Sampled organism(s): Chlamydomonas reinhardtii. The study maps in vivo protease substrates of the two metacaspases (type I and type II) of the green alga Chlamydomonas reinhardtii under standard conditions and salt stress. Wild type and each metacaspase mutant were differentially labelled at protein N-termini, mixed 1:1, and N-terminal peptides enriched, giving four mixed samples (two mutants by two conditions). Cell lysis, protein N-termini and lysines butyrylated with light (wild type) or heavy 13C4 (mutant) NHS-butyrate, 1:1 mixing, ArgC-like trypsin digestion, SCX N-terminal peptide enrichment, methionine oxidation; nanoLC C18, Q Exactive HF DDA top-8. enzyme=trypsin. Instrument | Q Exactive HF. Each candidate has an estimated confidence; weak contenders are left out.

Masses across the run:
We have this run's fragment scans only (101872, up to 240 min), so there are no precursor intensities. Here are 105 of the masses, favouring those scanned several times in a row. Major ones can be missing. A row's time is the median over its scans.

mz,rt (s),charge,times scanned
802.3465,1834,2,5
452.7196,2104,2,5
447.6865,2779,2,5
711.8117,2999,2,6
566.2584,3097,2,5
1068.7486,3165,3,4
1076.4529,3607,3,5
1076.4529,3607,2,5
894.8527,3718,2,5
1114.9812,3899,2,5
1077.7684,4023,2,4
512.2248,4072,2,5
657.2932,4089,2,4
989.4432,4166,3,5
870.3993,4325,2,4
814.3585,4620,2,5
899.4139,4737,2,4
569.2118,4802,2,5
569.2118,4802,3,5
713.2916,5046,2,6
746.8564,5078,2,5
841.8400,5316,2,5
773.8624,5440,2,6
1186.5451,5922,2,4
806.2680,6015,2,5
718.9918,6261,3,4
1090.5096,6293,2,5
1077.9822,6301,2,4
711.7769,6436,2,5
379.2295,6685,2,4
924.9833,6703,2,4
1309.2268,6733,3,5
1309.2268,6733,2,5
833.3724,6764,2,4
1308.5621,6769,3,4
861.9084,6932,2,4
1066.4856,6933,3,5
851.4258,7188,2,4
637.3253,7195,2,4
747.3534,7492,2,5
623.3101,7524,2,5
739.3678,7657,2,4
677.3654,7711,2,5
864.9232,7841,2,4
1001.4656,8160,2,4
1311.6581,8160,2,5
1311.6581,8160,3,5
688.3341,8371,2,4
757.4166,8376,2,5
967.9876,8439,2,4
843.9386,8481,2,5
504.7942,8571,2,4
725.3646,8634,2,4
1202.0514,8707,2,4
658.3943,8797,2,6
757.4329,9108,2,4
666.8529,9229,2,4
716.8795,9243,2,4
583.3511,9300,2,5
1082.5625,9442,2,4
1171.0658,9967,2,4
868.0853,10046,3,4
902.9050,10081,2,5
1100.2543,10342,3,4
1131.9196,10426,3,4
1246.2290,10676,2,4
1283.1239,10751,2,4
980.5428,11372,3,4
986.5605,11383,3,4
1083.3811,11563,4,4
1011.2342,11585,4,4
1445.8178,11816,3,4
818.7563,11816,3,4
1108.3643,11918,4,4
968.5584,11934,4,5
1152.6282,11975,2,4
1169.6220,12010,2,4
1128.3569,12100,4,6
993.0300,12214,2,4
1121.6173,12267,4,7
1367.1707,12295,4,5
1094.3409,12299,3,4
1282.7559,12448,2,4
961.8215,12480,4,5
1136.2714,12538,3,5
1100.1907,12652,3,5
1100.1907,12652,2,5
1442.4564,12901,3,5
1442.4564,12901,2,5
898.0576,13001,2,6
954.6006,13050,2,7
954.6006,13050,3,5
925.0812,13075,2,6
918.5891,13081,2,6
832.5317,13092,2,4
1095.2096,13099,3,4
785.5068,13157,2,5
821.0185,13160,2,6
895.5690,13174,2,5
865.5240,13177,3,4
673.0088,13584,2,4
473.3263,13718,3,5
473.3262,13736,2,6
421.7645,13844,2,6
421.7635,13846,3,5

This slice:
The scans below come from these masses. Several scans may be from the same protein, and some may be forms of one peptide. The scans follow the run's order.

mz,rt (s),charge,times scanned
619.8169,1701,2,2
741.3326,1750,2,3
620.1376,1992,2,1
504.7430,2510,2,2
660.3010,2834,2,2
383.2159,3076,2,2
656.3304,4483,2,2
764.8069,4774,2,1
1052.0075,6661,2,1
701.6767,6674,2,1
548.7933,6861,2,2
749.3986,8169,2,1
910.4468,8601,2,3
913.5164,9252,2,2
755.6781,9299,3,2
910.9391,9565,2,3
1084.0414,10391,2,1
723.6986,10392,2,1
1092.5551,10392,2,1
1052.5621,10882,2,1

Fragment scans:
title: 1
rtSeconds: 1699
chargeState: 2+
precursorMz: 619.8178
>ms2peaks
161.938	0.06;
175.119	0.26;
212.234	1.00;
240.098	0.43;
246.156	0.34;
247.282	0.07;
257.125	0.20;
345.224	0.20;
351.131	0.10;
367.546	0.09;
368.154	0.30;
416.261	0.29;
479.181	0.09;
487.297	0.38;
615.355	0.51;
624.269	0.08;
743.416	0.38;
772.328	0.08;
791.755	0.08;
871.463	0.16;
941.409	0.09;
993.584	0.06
Ions assigned: {"175.119": "y1 +R", "246.156": "y2 +A", "345.224": "y3 +V", "416.261": "y4 +A", "487.297": "y5 +A", "615.355": "y6 +Q", "743.416": "y7 +Q", "871.463": "y8 +Q", "240.098": "b2 +[Gln->pyro-Glu]-QQ", "368.154": "b3 +Q", "624.269": "b5 +QQ", "351.131": "b3-NH3", "257.125": "int. QQ"}
Potential peptides:
* [Gln->pyro-Glu]-QQQQQQAAVAR 99%
Source protein: Uncharacterized protein (CHLRE_02g113900v5, A0A2K3E368)

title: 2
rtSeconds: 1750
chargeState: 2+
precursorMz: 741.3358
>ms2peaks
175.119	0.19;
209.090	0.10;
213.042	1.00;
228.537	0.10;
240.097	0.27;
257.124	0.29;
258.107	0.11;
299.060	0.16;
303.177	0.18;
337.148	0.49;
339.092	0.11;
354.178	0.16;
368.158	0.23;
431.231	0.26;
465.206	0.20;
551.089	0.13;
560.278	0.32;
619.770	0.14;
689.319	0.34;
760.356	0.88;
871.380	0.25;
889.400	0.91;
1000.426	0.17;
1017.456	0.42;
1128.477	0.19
Ions assigned: {"175.119": "y1 +R", "303.177": "y2 +Q", "431.231": "y3 +Q", "560.278": "y4 +E", "689.319": "y5 +E", "760.356": "y6 +A", "889.400": "y7 +E", "1017.456": "y8 +Q", "209.090": "b2 +[Gln->pyro-Glu]-QP", "337.148": "b3 +Q", "465.206": "b4 +Q", "871.380": "y7-H2O", "1000.426": "y8-NH3", "1128.477": "y9-NH3", "240.097": "int. QE-H2O", "257.124": "int. QQ", "258.107": "int. QE", "354.178": "int. PQQ"}
Potential peptides:
* [Gln->pyro-Glu]-QPQQQEAEEQQR 99%
Source protein: Protein kinase domain-containing protein (CHLRE_12g504250v5, A0A2K3D304)

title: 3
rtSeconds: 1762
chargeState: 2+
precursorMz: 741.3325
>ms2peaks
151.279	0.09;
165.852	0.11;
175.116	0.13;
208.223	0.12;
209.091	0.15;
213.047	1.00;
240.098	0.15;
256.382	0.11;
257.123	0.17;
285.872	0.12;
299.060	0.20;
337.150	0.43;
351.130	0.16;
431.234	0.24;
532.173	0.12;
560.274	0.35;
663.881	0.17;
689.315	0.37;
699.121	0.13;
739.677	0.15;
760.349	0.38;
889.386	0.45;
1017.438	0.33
Same precursor as scan 2 and at about the same time. Recurring here: that scan's b3, y1, y3, y4, y5, y6, y7 and y8.
Ions assigned: {"175.116": "y1 +R", "431.234": "y3 +QQ", "560.274": "y4 +E", "689.315": "y5 +E", "760.349": "y6 +A", "889.386": "y7 +E", "1017.438": "y8 +Q", "209.091": "b2 +[Gln->pyro-Glu]-QP", "337.150": "b3 +Q", "257.123": "int. QQ"}
Potential peptides:
* [Gln->pyro-Glu]-QPQQQEAEEQQR 99%
Source protein: Protein kinase domain-containing protein (CHLRE_12g504250v5, A0A2K3D304)

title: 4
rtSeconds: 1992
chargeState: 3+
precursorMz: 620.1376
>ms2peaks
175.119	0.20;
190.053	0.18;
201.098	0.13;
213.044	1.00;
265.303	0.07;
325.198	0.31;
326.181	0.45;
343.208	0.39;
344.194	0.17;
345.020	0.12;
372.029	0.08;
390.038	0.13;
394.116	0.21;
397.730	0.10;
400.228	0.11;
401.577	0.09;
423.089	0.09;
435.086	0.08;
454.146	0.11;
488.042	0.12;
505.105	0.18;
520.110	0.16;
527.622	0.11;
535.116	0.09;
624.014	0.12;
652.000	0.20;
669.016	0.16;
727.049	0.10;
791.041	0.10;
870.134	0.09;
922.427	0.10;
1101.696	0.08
Ions assigned: no ion series assigned
Potential peptides: no confident match

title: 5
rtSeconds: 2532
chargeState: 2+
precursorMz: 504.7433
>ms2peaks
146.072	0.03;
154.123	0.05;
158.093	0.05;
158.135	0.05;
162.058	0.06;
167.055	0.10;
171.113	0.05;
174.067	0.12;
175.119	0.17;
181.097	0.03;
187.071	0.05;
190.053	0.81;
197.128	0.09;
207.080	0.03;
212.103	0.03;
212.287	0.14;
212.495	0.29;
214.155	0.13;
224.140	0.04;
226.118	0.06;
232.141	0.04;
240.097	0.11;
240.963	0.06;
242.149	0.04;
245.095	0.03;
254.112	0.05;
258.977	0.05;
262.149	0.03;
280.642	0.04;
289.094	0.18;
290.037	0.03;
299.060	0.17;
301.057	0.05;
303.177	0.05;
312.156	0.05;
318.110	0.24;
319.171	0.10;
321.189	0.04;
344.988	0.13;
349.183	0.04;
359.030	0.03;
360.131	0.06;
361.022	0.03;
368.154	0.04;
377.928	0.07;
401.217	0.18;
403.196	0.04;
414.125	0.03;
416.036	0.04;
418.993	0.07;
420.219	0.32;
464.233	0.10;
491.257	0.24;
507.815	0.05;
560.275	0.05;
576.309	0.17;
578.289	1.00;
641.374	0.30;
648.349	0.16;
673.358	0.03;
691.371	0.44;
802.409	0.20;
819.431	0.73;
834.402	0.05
Ions assigned: {"175.119": "y1 +R", "232.141": "y2 +G", "319.171": "y3 +S", "420.219": "y4 +T", "491.257": "y5 +A", "578.289": "y6 +S", "691.371": "y7 +L", "819.431": "y8 +Q", "190.053": "b1 +[Acetyl]-M[Oxidation]", "318.110": "b2 +Q", "158.093": "y1-NH3", "560.275": "y6-H2O", "280.642": "y6-H2O++", "673.358": "y7-H2O", "802.409": "y8-NH3", "401.217": "y8-H2O++", "254.112": "b2-CH4SO", "162.058": "a1", "403.196": "a3", "214.155": "int. QL-CO", "242.149": "int. QL"}
Potential peptides:
* [Acetyl]-M[Oxidation]QLSATSGR 99%
Source protein: Phosphoenolpyruvate carboxylase 1 (Ppc1, P81831)

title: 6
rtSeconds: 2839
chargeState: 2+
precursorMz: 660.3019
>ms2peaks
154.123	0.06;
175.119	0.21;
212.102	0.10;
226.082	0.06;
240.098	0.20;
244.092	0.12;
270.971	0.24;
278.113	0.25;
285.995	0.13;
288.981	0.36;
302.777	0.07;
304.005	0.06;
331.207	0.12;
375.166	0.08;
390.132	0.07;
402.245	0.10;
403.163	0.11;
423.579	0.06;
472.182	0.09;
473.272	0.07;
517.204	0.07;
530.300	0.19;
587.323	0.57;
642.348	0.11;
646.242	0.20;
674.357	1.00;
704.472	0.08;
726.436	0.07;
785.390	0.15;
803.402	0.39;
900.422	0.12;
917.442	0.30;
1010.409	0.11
Ions assigned: {"175.119": "y1 +R", "331.207": "y3 +GV", "402.245": "y4 +A", "530.300": "y6 +GA", "587.323": "y7 +G", "674.357": "y8 +S", "803.402": "y9 +E", "917.442": "y10 +N", "240.098": "b2 +[Gln->pyro-Glu]-QQ", "403.163": "b3 +Y", "517.204": "b4 +N", "646.242": "b5 +E", "785.390": "y9-H2O", "900.422": "y10-NH3", "212.102": "a2", "375.166": "a3", "226.082": "int. NE-H2O", "244.092": "int. NE", "278.113": "int. YN"}
Potential peptides:
* [Gln->pyro-Glu]-QQYNESGGAAGVR 99%
Source protein: Actin-related protein 6 (CHLRE_08g382590v5, A0A2K3DI49)

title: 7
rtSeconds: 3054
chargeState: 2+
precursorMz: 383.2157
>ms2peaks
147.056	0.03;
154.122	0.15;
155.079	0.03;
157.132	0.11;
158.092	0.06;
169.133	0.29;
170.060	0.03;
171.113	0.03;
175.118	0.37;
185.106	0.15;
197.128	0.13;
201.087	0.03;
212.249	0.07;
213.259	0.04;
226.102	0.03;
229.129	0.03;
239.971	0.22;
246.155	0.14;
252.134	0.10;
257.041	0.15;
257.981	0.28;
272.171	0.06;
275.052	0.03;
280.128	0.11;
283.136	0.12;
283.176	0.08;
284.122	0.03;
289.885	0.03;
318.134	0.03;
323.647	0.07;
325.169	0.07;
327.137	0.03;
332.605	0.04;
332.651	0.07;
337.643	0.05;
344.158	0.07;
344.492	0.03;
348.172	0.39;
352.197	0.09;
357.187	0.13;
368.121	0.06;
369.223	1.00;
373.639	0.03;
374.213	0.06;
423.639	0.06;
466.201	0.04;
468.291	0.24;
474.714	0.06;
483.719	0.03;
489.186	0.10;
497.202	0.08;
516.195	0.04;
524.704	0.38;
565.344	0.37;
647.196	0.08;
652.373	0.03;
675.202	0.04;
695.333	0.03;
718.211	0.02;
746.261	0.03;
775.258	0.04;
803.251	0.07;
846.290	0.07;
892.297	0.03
Ions assigned: {"175.118": "y1 +R", "272.171": "y2 +P", "369.223": "y3 +P", "468.291": "y4 +V", "565.344": "y5 +P", "283.176": "y5++", "652.373": "y6 +S", "201.087": "b2 +[Acetyl]-AS", "158.092": "y1-NH3", "352.197": "y3-NH3", "280.128": "b3-H2O", "374.213": "precursor-H2O++"}
Potential peptides:
* [Acetyl]-ASPVPPR 98%
Source protein: Aldehyde dehydrogenase domain-containing protein (CHLRE_13g605650v5, A8JAX9)

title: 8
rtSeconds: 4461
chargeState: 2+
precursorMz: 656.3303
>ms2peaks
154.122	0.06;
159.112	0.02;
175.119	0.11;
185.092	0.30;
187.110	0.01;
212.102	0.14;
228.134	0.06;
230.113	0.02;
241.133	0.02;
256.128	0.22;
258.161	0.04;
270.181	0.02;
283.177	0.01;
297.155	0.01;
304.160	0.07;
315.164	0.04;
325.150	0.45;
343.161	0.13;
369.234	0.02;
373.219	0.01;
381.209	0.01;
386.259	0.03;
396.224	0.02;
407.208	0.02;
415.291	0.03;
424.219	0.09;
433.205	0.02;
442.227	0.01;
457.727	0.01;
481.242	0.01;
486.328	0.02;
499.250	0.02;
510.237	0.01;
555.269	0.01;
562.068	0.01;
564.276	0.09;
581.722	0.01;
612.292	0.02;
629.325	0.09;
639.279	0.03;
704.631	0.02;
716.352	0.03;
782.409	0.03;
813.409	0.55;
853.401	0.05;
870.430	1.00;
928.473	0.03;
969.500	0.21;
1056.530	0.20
Ions assigned: {"175.119": "y1 +R", "304.160": "y2 +E", "433.205": "y3 +E", "629.325": "y5 +PV", "716.352": "y6 +S", "813.409": "y7 +P", "407.208": "y7++", "870.430": "y8 +G", "969.500": "y9 +V", "1056.530": "y10 +S", "185.092": "b2 +[Acetyl]-AA", "256.128": "b3 +A", "343.161": "b4 +S", "442.227": "b5 +V", "499.250": "b6 +G", "612.292": "y5-NH3", "853.401": "y8-NH3", "325.150": "b4-H2O", "424.219": "b5-H2O", "481.242": "b6-H2O", "228.134": "a3", "315.164": "a4", "212.102": "int. AAS-H2O", "230.113": "int. AAS"}
Potential peptides:
* [Acetyl]-AAASVGPSPVEER 99%
Source protein: threonine--tRNA ligase (CHLRE_06g273300v5, A0A2K3DNH7)

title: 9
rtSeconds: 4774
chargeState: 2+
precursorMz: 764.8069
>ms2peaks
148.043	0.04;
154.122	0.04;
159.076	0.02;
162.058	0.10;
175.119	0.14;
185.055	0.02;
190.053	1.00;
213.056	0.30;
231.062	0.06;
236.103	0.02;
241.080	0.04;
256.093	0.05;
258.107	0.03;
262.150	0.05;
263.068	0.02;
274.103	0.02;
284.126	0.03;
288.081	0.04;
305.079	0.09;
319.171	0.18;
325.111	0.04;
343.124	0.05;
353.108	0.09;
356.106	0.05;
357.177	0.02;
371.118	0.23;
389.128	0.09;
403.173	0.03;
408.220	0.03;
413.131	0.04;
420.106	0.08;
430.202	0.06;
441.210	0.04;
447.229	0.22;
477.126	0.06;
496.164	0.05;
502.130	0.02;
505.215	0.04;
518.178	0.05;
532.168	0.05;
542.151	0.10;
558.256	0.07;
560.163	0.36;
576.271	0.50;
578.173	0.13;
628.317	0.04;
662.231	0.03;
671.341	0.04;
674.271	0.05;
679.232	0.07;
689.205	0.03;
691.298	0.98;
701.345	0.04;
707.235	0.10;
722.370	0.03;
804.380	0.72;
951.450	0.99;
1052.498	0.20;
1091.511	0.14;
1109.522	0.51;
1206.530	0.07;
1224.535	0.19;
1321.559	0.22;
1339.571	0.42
Ions assigned: {"175.119": "y1 +R", "262.150": "y2 +S", "319.171": "y3 +G", "447.229": "y4 +Q", "576.271": "y5 +E", "691.298": "y6 +D", "804.380": "y7 +I", "951.450": "y8 +F", "1052.498": "y9 +T", "1109.522": "y10 +G", "1224.535": "y11 +D", "1339.571": "y12 +D", "190.053": "b1 +[Acetyl]-M[Oxidation]", "305.079": "b2 +D", "420.106": "b3 +D", "477.126": "b4 +G", "578.173": "b5 +T", "430.202": "y4-NH3", "558.256": "y5-H2O", "674.271": "y6-NH3", "1091.511": "y10-H2O", "1206.530": "y11-H2O", "1321.559": "y12-H2O", "241.080": "b2-CH4SO", "356.106": "b3-CH4SO", "413.131": "b4-CH4SO", "560.163": "b5-H2O", "707.235": "b6-H2O", "162.058": "a1", "159.076": "int. GT", "231.062": "int. DD", "256.093": "int. DGT-H2O", "258.107": "int. EQ", "274.103": "int. DGT", "288.081": "int. DDG", "389.128": "int. DDGT"}
Potential peptides:
* [Acetyl]-M[Oxidation]DDGTFIDEQGSR 90%
Source protein: YEATS domain-containing protein (CHLRE_06g284050v5, A8J266)

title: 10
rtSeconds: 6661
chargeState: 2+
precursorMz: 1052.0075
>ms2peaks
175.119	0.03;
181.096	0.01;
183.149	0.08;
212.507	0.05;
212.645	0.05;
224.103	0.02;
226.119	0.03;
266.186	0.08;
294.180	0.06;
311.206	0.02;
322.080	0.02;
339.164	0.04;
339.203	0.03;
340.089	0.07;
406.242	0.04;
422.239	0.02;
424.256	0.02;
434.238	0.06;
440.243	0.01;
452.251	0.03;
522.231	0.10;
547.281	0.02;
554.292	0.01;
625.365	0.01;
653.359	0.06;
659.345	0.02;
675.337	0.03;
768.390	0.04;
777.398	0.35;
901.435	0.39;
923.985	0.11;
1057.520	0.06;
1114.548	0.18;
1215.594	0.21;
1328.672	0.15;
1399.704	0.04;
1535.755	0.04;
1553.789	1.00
Ions assigned: {"175.119": "y1 +R", "547.281": "y5", "675.337": "y6 +Q", "901.435": "y8 +PE", "1057.520": "y10 +GV", "1114.548": "y11 +G", "1215.594": "y12 +T", "1328.672": "y13 +L", "1399.704": "y14 +A", "1553.789": "y16 +PG", "777.398": "y16++", "340.089": "b3 +GTT[Phospho]", "768.390": "y16-H2O++", "923.985": "y19-H3PO4++", "322.080": "b3-H2O", "339.164": "b4-H3PO4", "452.251": "b5-H3PO4", "226.119": "int. PGA", "339.203": "int. IPGA"}
Potential peptides:
* GTT[Phospho]PIPGALTGGVPEQTAAER 95%
Source protein: DEAD-box ATP-dependent RNA helicase 21 (CHLRE_13g592150v5, A0A2K3D159)

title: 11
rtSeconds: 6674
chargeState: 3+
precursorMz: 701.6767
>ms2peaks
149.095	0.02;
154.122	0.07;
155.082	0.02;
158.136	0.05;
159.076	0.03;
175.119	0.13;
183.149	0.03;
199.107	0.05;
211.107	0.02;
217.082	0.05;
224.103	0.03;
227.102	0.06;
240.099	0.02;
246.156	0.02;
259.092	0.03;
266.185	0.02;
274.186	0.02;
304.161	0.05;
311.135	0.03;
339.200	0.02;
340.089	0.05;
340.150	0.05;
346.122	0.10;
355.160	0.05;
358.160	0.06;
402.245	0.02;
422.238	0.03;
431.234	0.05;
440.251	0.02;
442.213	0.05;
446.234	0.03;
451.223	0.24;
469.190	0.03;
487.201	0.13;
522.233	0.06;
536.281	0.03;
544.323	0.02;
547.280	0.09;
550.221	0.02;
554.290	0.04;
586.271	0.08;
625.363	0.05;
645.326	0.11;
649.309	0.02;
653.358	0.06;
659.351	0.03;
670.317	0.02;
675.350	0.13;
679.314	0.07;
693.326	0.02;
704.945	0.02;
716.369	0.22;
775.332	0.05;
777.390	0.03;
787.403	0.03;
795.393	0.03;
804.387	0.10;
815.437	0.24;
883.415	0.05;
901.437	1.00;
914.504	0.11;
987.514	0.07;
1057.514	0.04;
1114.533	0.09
Same neutral mass as scan 10, at another charge and at about the same time. Recurring here: that scan's b3, y1, y5, y6, y8, y10, y11 and y16++.
Ions assigned: {"175.119": "y1 +R", "304.161": "y2 +E", "446.234": "y4 +AA", "547.280": "y5 +T", "675.350": "y6 +Q", "804.387": "y7 +E", "901.437": "y8 +P", "451.223": "y8++", "1057.514": "y10 +GV", "1114.533": "y11 +G", "777.390": "y16++", "159.076": "b2 +GT", "340.089": "b3 +T[Phospho]", "550.221": "b5 +PI", "775.332": "b8 +PGA", "883.415": "y8-H2O", "442.213": "y8-H2O++", "522.233": "a5", "155.082": "int. PG", "199.107": "int. PE-CO", "227.102": "int. PE", "339.200": "int. IPGA", "355.160": "int. PEQ", "440.251": "int. PGALT"}
Potential peptides:
* GTT[Phospho]PIPGALTGGVPEQTAAER 95%
Source protein: DEAD-box ATP-dependent RNA helicase 21 (CHLRE_13g592150v5, A0A2K3D159)

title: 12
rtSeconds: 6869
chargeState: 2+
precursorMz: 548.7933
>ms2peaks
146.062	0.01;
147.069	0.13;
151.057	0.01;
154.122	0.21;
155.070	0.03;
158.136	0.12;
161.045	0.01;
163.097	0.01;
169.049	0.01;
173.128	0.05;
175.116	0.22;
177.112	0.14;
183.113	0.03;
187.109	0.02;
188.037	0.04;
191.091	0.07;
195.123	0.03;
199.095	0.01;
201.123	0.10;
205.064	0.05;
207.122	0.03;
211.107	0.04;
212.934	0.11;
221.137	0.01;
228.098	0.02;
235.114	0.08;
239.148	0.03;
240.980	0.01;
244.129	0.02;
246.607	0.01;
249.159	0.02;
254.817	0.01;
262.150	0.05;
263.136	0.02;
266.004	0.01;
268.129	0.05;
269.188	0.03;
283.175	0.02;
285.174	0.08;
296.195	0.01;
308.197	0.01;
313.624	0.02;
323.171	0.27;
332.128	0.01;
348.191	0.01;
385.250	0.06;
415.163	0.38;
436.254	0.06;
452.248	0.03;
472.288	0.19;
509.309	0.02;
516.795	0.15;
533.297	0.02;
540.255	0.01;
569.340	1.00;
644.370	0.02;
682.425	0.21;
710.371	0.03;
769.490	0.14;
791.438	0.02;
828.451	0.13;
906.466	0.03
Ions assigned: {"175.116": "y1 +R", "262.150": "y2 +S", "472.288": "y4 +PL", "569.340": "y5 +P", "285.174": "y5++", "682.425": "y6 +L", "211.107": "b2 +[Gln->pyro-Glu]-QV", "268.129": "b3 +G", "415.163": "b4 +M[Oxidation]", "183.113": "a2", "516.795": "precursor-CH4SO++", "173.128": "int. LS-CO", "201.123": "int. LS", "205.064": "int. GM[Oxidation]", "308.197": "int. LPP"}
Potential peptides:
* [Gln->pyro-Glu]-QVGM[Oxidation]LPPLSR 99%
Source protein: P-type Cu(+) transporter (CHLRE_11g467795v5, A0A2K3D835)

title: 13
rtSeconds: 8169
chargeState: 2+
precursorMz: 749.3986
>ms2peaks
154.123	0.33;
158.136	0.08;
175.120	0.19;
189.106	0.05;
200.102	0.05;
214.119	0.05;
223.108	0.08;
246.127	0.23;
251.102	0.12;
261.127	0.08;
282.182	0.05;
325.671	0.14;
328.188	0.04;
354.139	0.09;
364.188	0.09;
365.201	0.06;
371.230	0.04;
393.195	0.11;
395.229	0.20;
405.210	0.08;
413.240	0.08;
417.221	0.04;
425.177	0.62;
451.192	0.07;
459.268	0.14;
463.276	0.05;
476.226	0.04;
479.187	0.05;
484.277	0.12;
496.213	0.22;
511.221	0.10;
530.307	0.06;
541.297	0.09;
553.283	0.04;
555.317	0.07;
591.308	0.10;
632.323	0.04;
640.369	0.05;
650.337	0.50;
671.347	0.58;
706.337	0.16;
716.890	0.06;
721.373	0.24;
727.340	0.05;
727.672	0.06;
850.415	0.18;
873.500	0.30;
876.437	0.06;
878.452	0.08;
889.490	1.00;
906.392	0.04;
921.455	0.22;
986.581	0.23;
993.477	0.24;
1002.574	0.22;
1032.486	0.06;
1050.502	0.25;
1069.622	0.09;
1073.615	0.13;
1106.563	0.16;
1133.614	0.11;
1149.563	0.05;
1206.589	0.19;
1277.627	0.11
Ions assigned: {"175.120": "y1 +R", "417.221": "y4 +ANG", "530.307": "y5 +L", "889.490": "y8 +PYV", "1002.574": "y9 +L", "1073.615": "y10 +A", "354.139": "b4", "425.177": "b5 +A", "496.213": "b6 +A", "479.187": "b6-NH3", "282.182": "int. ALP"}
Potential peptides:
* [Gln->pyro-Glu]-QGANAALPYVLANGR 99%
Source protein: Tyrosine specific protein phosphatases domain-containing protein (CHLRE_07g317150v5, A0A2K3DIS4)

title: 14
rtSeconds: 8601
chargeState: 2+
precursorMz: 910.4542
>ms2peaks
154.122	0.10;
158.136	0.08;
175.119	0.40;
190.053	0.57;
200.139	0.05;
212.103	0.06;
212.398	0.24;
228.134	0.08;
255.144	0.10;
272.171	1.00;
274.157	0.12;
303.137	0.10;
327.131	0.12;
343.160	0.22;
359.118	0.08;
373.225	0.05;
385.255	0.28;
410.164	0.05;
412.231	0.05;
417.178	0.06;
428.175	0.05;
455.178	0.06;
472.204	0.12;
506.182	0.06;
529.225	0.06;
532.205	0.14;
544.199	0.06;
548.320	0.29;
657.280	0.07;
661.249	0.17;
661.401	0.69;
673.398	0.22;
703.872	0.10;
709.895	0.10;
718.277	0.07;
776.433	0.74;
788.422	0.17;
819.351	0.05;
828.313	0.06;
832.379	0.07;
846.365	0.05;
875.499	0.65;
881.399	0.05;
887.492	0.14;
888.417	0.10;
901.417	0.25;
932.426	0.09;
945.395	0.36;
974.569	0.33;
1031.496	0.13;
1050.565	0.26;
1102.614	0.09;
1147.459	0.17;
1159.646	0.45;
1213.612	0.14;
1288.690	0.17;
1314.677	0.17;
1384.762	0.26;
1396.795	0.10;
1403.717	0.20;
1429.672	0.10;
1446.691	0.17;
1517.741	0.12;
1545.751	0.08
Ions assigned: {"175.119": "y1 +R", "272.171": "y2 +P", "385.255": "y3 +I", "548.320": "y4 +Y", "661.401": "y5 +L", "776.433": "y6 +D", "875.499": "y7 +V", "974.569": "y8 +V", "1102.614": "y9 +Q", "1159.646": "y10 +G", "1288.690": "y11 +E", "1403.717": "y12 +D", "1517.741": "y13 +N", "190.053": "b1 +[Acetyl]-M[Oxidation]", "303.137": "b2 +I", "417.178": "b3 +N", "532.205": "b4 +D", "661.249": "b5 +E", "718.277": "b6 +G", "945.395": "b8 +QV", "255.144": "y2-NH3", "828.313": "b7-H2O", "881.399": "b8-CH4SO", "200.139": "int. IN-CO", "228.134": "int. IN", "343.160": "int. IND", "359.118": "int. NDE", "472.204": "int. INDE"}
Potential peptides:
* [Acetyl]-M[Oxidation]INDEGQVVDLYIPR 90%
Source protein: 40S ribosomal protein S21 (CHLRE_03g203450v5, A8IXG3)

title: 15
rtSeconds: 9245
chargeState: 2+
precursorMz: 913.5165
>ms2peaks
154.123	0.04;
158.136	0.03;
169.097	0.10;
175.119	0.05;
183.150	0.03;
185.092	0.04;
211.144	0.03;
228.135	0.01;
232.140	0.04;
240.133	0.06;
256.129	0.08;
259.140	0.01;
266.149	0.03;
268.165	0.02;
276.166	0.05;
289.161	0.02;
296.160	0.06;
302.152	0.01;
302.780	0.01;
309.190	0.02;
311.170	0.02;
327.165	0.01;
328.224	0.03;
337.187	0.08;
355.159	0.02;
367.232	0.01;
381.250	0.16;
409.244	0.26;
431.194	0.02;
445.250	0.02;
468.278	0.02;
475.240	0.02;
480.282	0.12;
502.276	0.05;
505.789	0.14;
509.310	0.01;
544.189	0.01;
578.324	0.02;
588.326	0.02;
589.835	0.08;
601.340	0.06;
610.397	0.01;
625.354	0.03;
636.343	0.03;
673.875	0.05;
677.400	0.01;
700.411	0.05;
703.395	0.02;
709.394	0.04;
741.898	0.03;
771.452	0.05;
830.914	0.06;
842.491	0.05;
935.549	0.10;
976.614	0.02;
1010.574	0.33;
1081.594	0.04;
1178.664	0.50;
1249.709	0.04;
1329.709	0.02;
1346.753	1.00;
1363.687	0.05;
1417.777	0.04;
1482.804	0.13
Ions assigned: {"175.119": "y1 +R", "445.250": "y5", "502.276": "y6 +G", "601.340": "y7 +V", "700.411": "y8 +V", "771.452": "y9 +A", "842.491": "y10 +A", "1010.574": "y12 +PA", "505.789": "y12++", "1178.664": "y14 +PA", "589.835": "y14++", "1249.709": "y15 +A", "625.354": "y15++", "1346.753": "y16 +P", "673.875": "y16++", "1417.777": "y17 +A", "709.394": "y17++", "296.160": "b3 +[Gln->pyro-Glu]-QLA", "409.244": "b4 +L", "480.282": "b5 +A", "268.165": "a3", "381.250": "a4", "169.097": "int. AP", "240.133": "int. APA", "266.149": "int. PAP", "311.170": "int. APAA", "337.187": "int. APAP", "509.310": "int. PAAAVV"}
Potential peptides:
* [Gln->pyro-Glu]-QLALAPAPAPAAAVVGGAAAR 99%
Source protein: Uncharacterized protein (CHLRE_12g558850v5, A8JGW3)

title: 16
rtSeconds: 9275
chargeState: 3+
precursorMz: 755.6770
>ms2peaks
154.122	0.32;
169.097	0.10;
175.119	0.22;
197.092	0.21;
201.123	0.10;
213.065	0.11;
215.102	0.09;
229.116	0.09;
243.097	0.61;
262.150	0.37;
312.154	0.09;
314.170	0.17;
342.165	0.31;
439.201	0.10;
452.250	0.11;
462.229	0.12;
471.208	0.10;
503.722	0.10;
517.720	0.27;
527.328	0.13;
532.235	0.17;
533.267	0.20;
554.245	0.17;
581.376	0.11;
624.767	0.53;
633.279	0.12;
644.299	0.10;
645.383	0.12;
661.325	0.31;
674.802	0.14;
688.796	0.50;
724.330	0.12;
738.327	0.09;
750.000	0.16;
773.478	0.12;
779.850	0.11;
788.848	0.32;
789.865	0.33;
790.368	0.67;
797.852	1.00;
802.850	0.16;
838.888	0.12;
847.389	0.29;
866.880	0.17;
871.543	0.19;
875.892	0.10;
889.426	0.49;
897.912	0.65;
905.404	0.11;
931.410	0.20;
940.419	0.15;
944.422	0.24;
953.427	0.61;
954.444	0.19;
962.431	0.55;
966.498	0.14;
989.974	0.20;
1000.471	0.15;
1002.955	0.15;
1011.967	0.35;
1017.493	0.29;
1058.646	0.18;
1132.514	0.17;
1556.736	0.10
Ions assigned: {"175.119": "y1 +R", "262.150": "y2 +S", "462.229": "y4 +AE", "533.267": "y5 +A", "661.325": "y6 +Q", "790.368": "y7 +E", "1017.493": "y9 +QV", "1132.514": "y10 +D", "905.404": "b8", "644.299": "y6-NH3", "1000.471": "y9-NH3", "750.000": "precursor-NH3+++"}
Potential peptides:
* AEVET[Phospho]VPVEVDQVEQAAESR 90%
Source protein: Uncharacterized protein (CHLRE_11g478800v5, A0A2K3D8I4)

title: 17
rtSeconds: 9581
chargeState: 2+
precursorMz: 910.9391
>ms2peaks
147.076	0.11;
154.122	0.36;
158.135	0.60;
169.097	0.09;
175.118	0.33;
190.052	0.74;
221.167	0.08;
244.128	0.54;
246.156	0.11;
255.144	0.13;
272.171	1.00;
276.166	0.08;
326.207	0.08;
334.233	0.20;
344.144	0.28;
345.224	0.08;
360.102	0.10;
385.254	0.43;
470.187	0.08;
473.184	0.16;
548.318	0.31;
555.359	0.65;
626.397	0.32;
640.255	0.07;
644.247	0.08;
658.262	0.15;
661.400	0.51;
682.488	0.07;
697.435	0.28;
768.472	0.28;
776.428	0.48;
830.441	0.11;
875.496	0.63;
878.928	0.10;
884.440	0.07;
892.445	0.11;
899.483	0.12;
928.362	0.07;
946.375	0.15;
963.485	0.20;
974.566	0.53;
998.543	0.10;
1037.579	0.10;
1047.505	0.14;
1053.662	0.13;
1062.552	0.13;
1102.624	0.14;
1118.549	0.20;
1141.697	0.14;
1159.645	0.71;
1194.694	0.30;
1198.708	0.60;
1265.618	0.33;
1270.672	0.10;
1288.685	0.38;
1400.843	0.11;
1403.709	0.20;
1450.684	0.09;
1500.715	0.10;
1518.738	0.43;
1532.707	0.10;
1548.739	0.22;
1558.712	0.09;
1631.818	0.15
Relative to scan 14, the neutral mass is about 0.97 Da heavier. Recurring here: scan 14's y5, y6, y7, y8, y9, y10, y11 and y12.
Ions assigned: {"175.118": "y1 +R", "272.171": "y2 +P", "385.254": "y3 +I", "548.318": "y4 +Y", "661.400": "y5 +L", "776.428": "y6 +D", "875.496": "y7 +V", "974.566": "y8 +V", "1102.624": "y9 +Q", "1159.645": "y10 +G", "1288.685": "y11 +E", "1403.709": "y12 +D", "255.144": "y2-NH3", "1270.672": "y11-H2O"}
Potential peptides:
* [Carbamyl]-M[Oxidation]INDEGQVVDLYIPR 60%
Source protein: 40S ribosomal protein S21 (CHLRE_03g203450v5, A8IXG3), if the peptide is right

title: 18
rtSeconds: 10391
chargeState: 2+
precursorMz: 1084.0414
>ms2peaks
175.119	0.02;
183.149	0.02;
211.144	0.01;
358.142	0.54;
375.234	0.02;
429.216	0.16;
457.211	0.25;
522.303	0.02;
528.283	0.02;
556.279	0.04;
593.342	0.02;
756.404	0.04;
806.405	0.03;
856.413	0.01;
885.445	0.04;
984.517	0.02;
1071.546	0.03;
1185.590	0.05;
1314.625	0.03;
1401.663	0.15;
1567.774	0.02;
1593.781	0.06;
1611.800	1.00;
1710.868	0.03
Ions assigned: {"175.119": "y1 +R", "375.234": "y3 +TV", "522.303": "y4 +F", "593.342": "y5 +A", "756.404": "y6 +Y", "885.445": "y7 +E", "984.517": "y8 +V", "1071.546": "y9 +S", "1185.590": "y10 +N", "1314.625": "y11 +E", "1401.663": "y12 +S", "1611.800": "y14 +PI", "806.405": "y14++", "1710.868": "y15 +V", "358.142": "b3 +[Gln->pyro-Glu]-QVM[Oxidation]", "457.211": "b4 +V", "556.279": "b5 +V", "1593.781": "y14-H2O", "429.216": "a4", "528.283": "a5", "183.149": "int. PI-CO", "211.144": "int. PI"}
Potential peptides:
* [Gln->pyro-Glu]-QVM[Oxidation]VVPISENSVEYAFTVR 99%
Source protein: threonine--tRNA ligase (CHLRE_06g273300v5, A0A2K3DNH7)

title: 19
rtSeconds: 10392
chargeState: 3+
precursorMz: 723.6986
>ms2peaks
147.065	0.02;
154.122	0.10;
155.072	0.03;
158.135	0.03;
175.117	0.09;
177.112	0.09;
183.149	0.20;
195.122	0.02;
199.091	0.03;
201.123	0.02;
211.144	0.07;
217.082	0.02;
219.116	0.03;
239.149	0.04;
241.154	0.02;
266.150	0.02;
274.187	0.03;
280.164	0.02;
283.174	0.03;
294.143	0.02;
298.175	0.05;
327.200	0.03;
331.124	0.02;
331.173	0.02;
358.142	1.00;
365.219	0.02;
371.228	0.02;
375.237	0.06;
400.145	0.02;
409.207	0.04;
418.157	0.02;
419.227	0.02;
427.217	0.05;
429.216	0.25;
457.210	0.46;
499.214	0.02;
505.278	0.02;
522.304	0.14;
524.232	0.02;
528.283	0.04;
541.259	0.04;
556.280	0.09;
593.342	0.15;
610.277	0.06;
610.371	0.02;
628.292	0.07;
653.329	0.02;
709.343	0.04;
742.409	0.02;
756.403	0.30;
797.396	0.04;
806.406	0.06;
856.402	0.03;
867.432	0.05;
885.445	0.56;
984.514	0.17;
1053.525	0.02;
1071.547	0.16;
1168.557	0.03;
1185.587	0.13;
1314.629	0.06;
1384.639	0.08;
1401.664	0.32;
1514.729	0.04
Compared with scan 18, this peptide measures about 2.01 Da heavier. The peaks in common include that scan's y4, y5, y6, y7, y9, y11, y12 and y14++.
Ions assigned: {"175.117": "y1 +R", "274.187": "y2 +V", "375.237": "y3 +T", "522.304": "y4 +F", "593.342": "y5 +A", "756.403": "y6 +Y", "885.445": "y7 +E", "1071.547": "y9 +SV", "1314.629": "y11 +EN", "1401.664": "y12 +S", "1514.729": "y13 +I", "806.406": "y14++ +P", "984.514": "b9", "1185.587": "b11 +NS", "505.278": "y4-NH3", "867.432": "y7-H2O", "1053.525": "y9-H2O", "1384.639": "y12-NH3", "797.396": "y14-H2O++", "1168.557": "b11-NH3", "201.123": "a2", "183.149": "int. PI-CO", "211.144": "int. PI", "217.082": "int. SE", "280.164": "int. PIS-H2O", "298.175": "int. PIS", "331.124": "int. SEN", "418.157": "int. SENS", "419.227": "int. AFTV", "427.217": "int. PISE", "541.259": "int. PISEN", "628.292": "int. PISENS"}
Potential peptides:
* Q[Deamidated]VMVVPISENSVEYAFTVR 90%
* QVMVVPISENSVEYAFTVR picked at isotope +1 5%
Source protein: threonine--tRNA ligase (CHLRE_06g273300v5, A0A2K3DNH7)

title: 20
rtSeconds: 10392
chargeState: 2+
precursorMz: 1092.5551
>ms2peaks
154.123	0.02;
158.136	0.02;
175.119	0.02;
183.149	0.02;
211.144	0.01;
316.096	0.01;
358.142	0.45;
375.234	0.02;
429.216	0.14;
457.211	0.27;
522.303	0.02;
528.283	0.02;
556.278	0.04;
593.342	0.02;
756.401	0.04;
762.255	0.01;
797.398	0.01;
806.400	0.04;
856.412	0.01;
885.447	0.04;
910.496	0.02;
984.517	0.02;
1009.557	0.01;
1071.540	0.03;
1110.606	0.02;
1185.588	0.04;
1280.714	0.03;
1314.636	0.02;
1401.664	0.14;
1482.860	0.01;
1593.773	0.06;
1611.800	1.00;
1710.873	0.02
Compared with scan 18, the neutral mass is about 17.03 Da heavier. The peaks in common include scan 18's y8, y9, y10, y11, y12, y14, y14++ and y15.
Ions assigned: {"175.119": "y1 +R", "375.234": "y3 +TV", "522.303": "y4 +F", "593.342": "y5 +A", "756.401": "y6 +Y", "885.447": "y7 +E", "984.517": "y8 +V", "1071.540": "y9 +S", "1185.588": "y10 +N", "1314.636": "y11 +E", "1401.664": "y12 +S", "1611.800": "y14 +PI", "806.400": "y14++", "1710.873": "y15 +V", "1593.773": "y14-H2O", "797.398": "y14-H2O++", "358.142": "b3-NH3", "457.211": "b4-NH3", "556.278": "b5-NH3", "183.149": "int. PI-CO", "211.144": "int. PI"}
Potential peptides:
* QVM[Oxidation]VVPISENSVEYAFTVR 99%
Source protein: threonine--tRNA ligase (CHLRE_06g273300v5, A0A2K3DNH7)

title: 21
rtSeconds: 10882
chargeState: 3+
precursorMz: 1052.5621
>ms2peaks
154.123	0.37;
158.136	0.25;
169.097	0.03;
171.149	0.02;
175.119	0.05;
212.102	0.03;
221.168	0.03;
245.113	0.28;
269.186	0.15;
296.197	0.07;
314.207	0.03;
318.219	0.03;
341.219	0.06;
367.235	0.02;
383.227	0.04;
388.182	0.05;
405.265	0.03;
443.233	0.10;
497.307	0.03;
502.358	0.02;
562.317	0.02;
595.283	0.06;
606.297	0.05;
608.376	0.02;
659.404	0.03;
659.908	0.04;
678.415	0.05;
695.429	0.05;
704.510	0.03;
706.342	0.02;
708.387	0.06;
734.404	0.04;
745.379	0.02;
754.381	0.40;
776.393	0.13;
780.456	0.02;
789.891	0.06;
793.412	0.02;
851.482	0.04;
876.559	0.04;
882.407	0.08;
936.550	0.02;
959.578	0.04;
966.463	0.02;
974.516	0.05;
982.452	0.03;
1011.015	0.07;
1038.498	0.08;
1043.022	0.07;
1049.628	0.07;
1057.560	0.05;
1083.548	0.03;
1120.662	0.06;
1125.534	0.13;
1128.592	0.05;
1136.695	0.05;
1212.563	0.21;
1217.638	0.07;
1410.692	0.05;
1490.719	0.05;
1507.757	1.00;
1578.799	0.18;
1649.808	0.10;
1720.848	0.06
Ions assigned: no ion series assigned
Potential peptides: unknown

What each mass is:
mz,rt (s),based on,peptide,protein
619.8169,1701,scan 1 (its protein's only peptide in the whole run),[Gln->pyro-Glu]-QQQQQQAAVAR,Uncharacterized protein (A0A2K3E368) (rests on one peptide)
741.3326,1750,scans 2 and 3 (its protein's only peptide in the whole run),[Gln->pyro-Glu]-QPQQQEAEEQQR,Protein kinase domain-containing protein (A0A2K3D304) (rests on one peptide)
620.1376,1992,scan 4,no label,-
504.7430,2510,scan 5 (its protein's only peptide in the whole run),[Acetyl]-M[Oxidation]QLSATSGR,Ppc1 (rests on one peptide)
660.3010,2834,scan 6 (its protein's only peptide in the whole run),[Gln->pyro-Glu]-QQYNESGGAAGVR,Actin-related protein 6 (A0A2K3DI49) (rests on one peptide)
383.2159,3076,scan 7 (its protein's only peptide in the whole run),[Acetyl]-ASPVPPR,Aldehyde dehydrogenase domain-containing protein (A8JAX9) (rests on one peptide)
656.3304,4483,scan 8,[Acetyl]-AAASVGPSPVEER,threonine--tRNA ligase (A0A2K3DNH7)
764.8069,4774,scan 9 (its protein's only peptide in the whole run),[Acetyl]-M[Oxidation]DDGTFIDEQGSR,YEATS domain-containing protein (A8J266) (rests on one peptide)
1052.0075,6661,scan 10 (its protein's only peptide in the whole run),GTT[Phospho]PIPGALTGGVPEQTAAER,DEAD-box ATP-dependent RNA helicase 21 (A0A2K3D159) (rests on one peptide)
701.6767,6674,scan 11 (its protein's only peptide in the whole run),GTT[Phospho]PIPGALTGGVPEQTAAER,DEAD-box ATP-dependent RNA helicase 21 (A0A2K3D159) (rests on one peptide)
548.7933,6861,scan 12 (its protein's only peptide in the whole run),[Gln->pyro-Glu]-QVGM[Oxidation]LPPLSR,P-type Cu(+) transporter (A0A2K3D835) (rests on one peptide)
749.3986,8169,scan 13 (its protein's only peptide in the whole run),[Gln->pyro-Glu]-QGANAALPYVLANGR,Tyrosine specific protein phosphatases domain-containing protein (A0A2K3DIS4) (rests on one peptide)
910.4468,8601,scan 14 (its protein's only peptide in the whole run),[Acetyl]-M[Oxidation]INDEGQVVDLYIPR,40S ribosomal protein S21 (A8IXG3) (rests on one peptide)
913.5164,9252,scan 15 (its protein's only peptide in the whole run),[Gln->pyro-Glu]-QLALAPAPAPAAAVVGGAAAR,Uncharacterized protein (A8JGW3) (rests on one peptide)
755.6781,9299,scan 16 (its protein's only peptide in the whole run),AEVET[Phospho]VPVEVDQVEQAAESR,Uncharacterized protein (A0A2K3D8I4) (rests on one peptide)
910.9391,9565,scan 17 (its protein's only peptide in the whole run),[Carbamyl]-M[Oxidation]INDEGQVVDLYIPR (uncertain),"40S ribosomal protein S21 (A8IXG3), if the peptide is right (rests on one peptide)"
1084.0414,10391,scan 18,[Gln->pyro-Glu]-QVM[Oxidation]VVPISENSVEYAFTVR,threonine--tRNA ligase (A0A2K3DNH7)
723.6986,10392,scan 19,Q[Deamidated]VMVVPISENSVEYAFTVR,threonine--tRNA ligase (A0A2K3DNH7)
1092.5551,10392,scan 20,QVM[Oxidation]VVPISENSVEYAFTVR,threonine--tRNA ligase (A0A2K3DNH7)
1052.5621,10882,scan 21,no label,-

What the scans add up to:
- Scans 8, 18, 19 and 20: 2 peptides of threonine--tRNA ligase (CHLRE_06g273300v5, A0A2K3DNH7). These scans cover residues 2-14 and 582-600 of its 700 residues.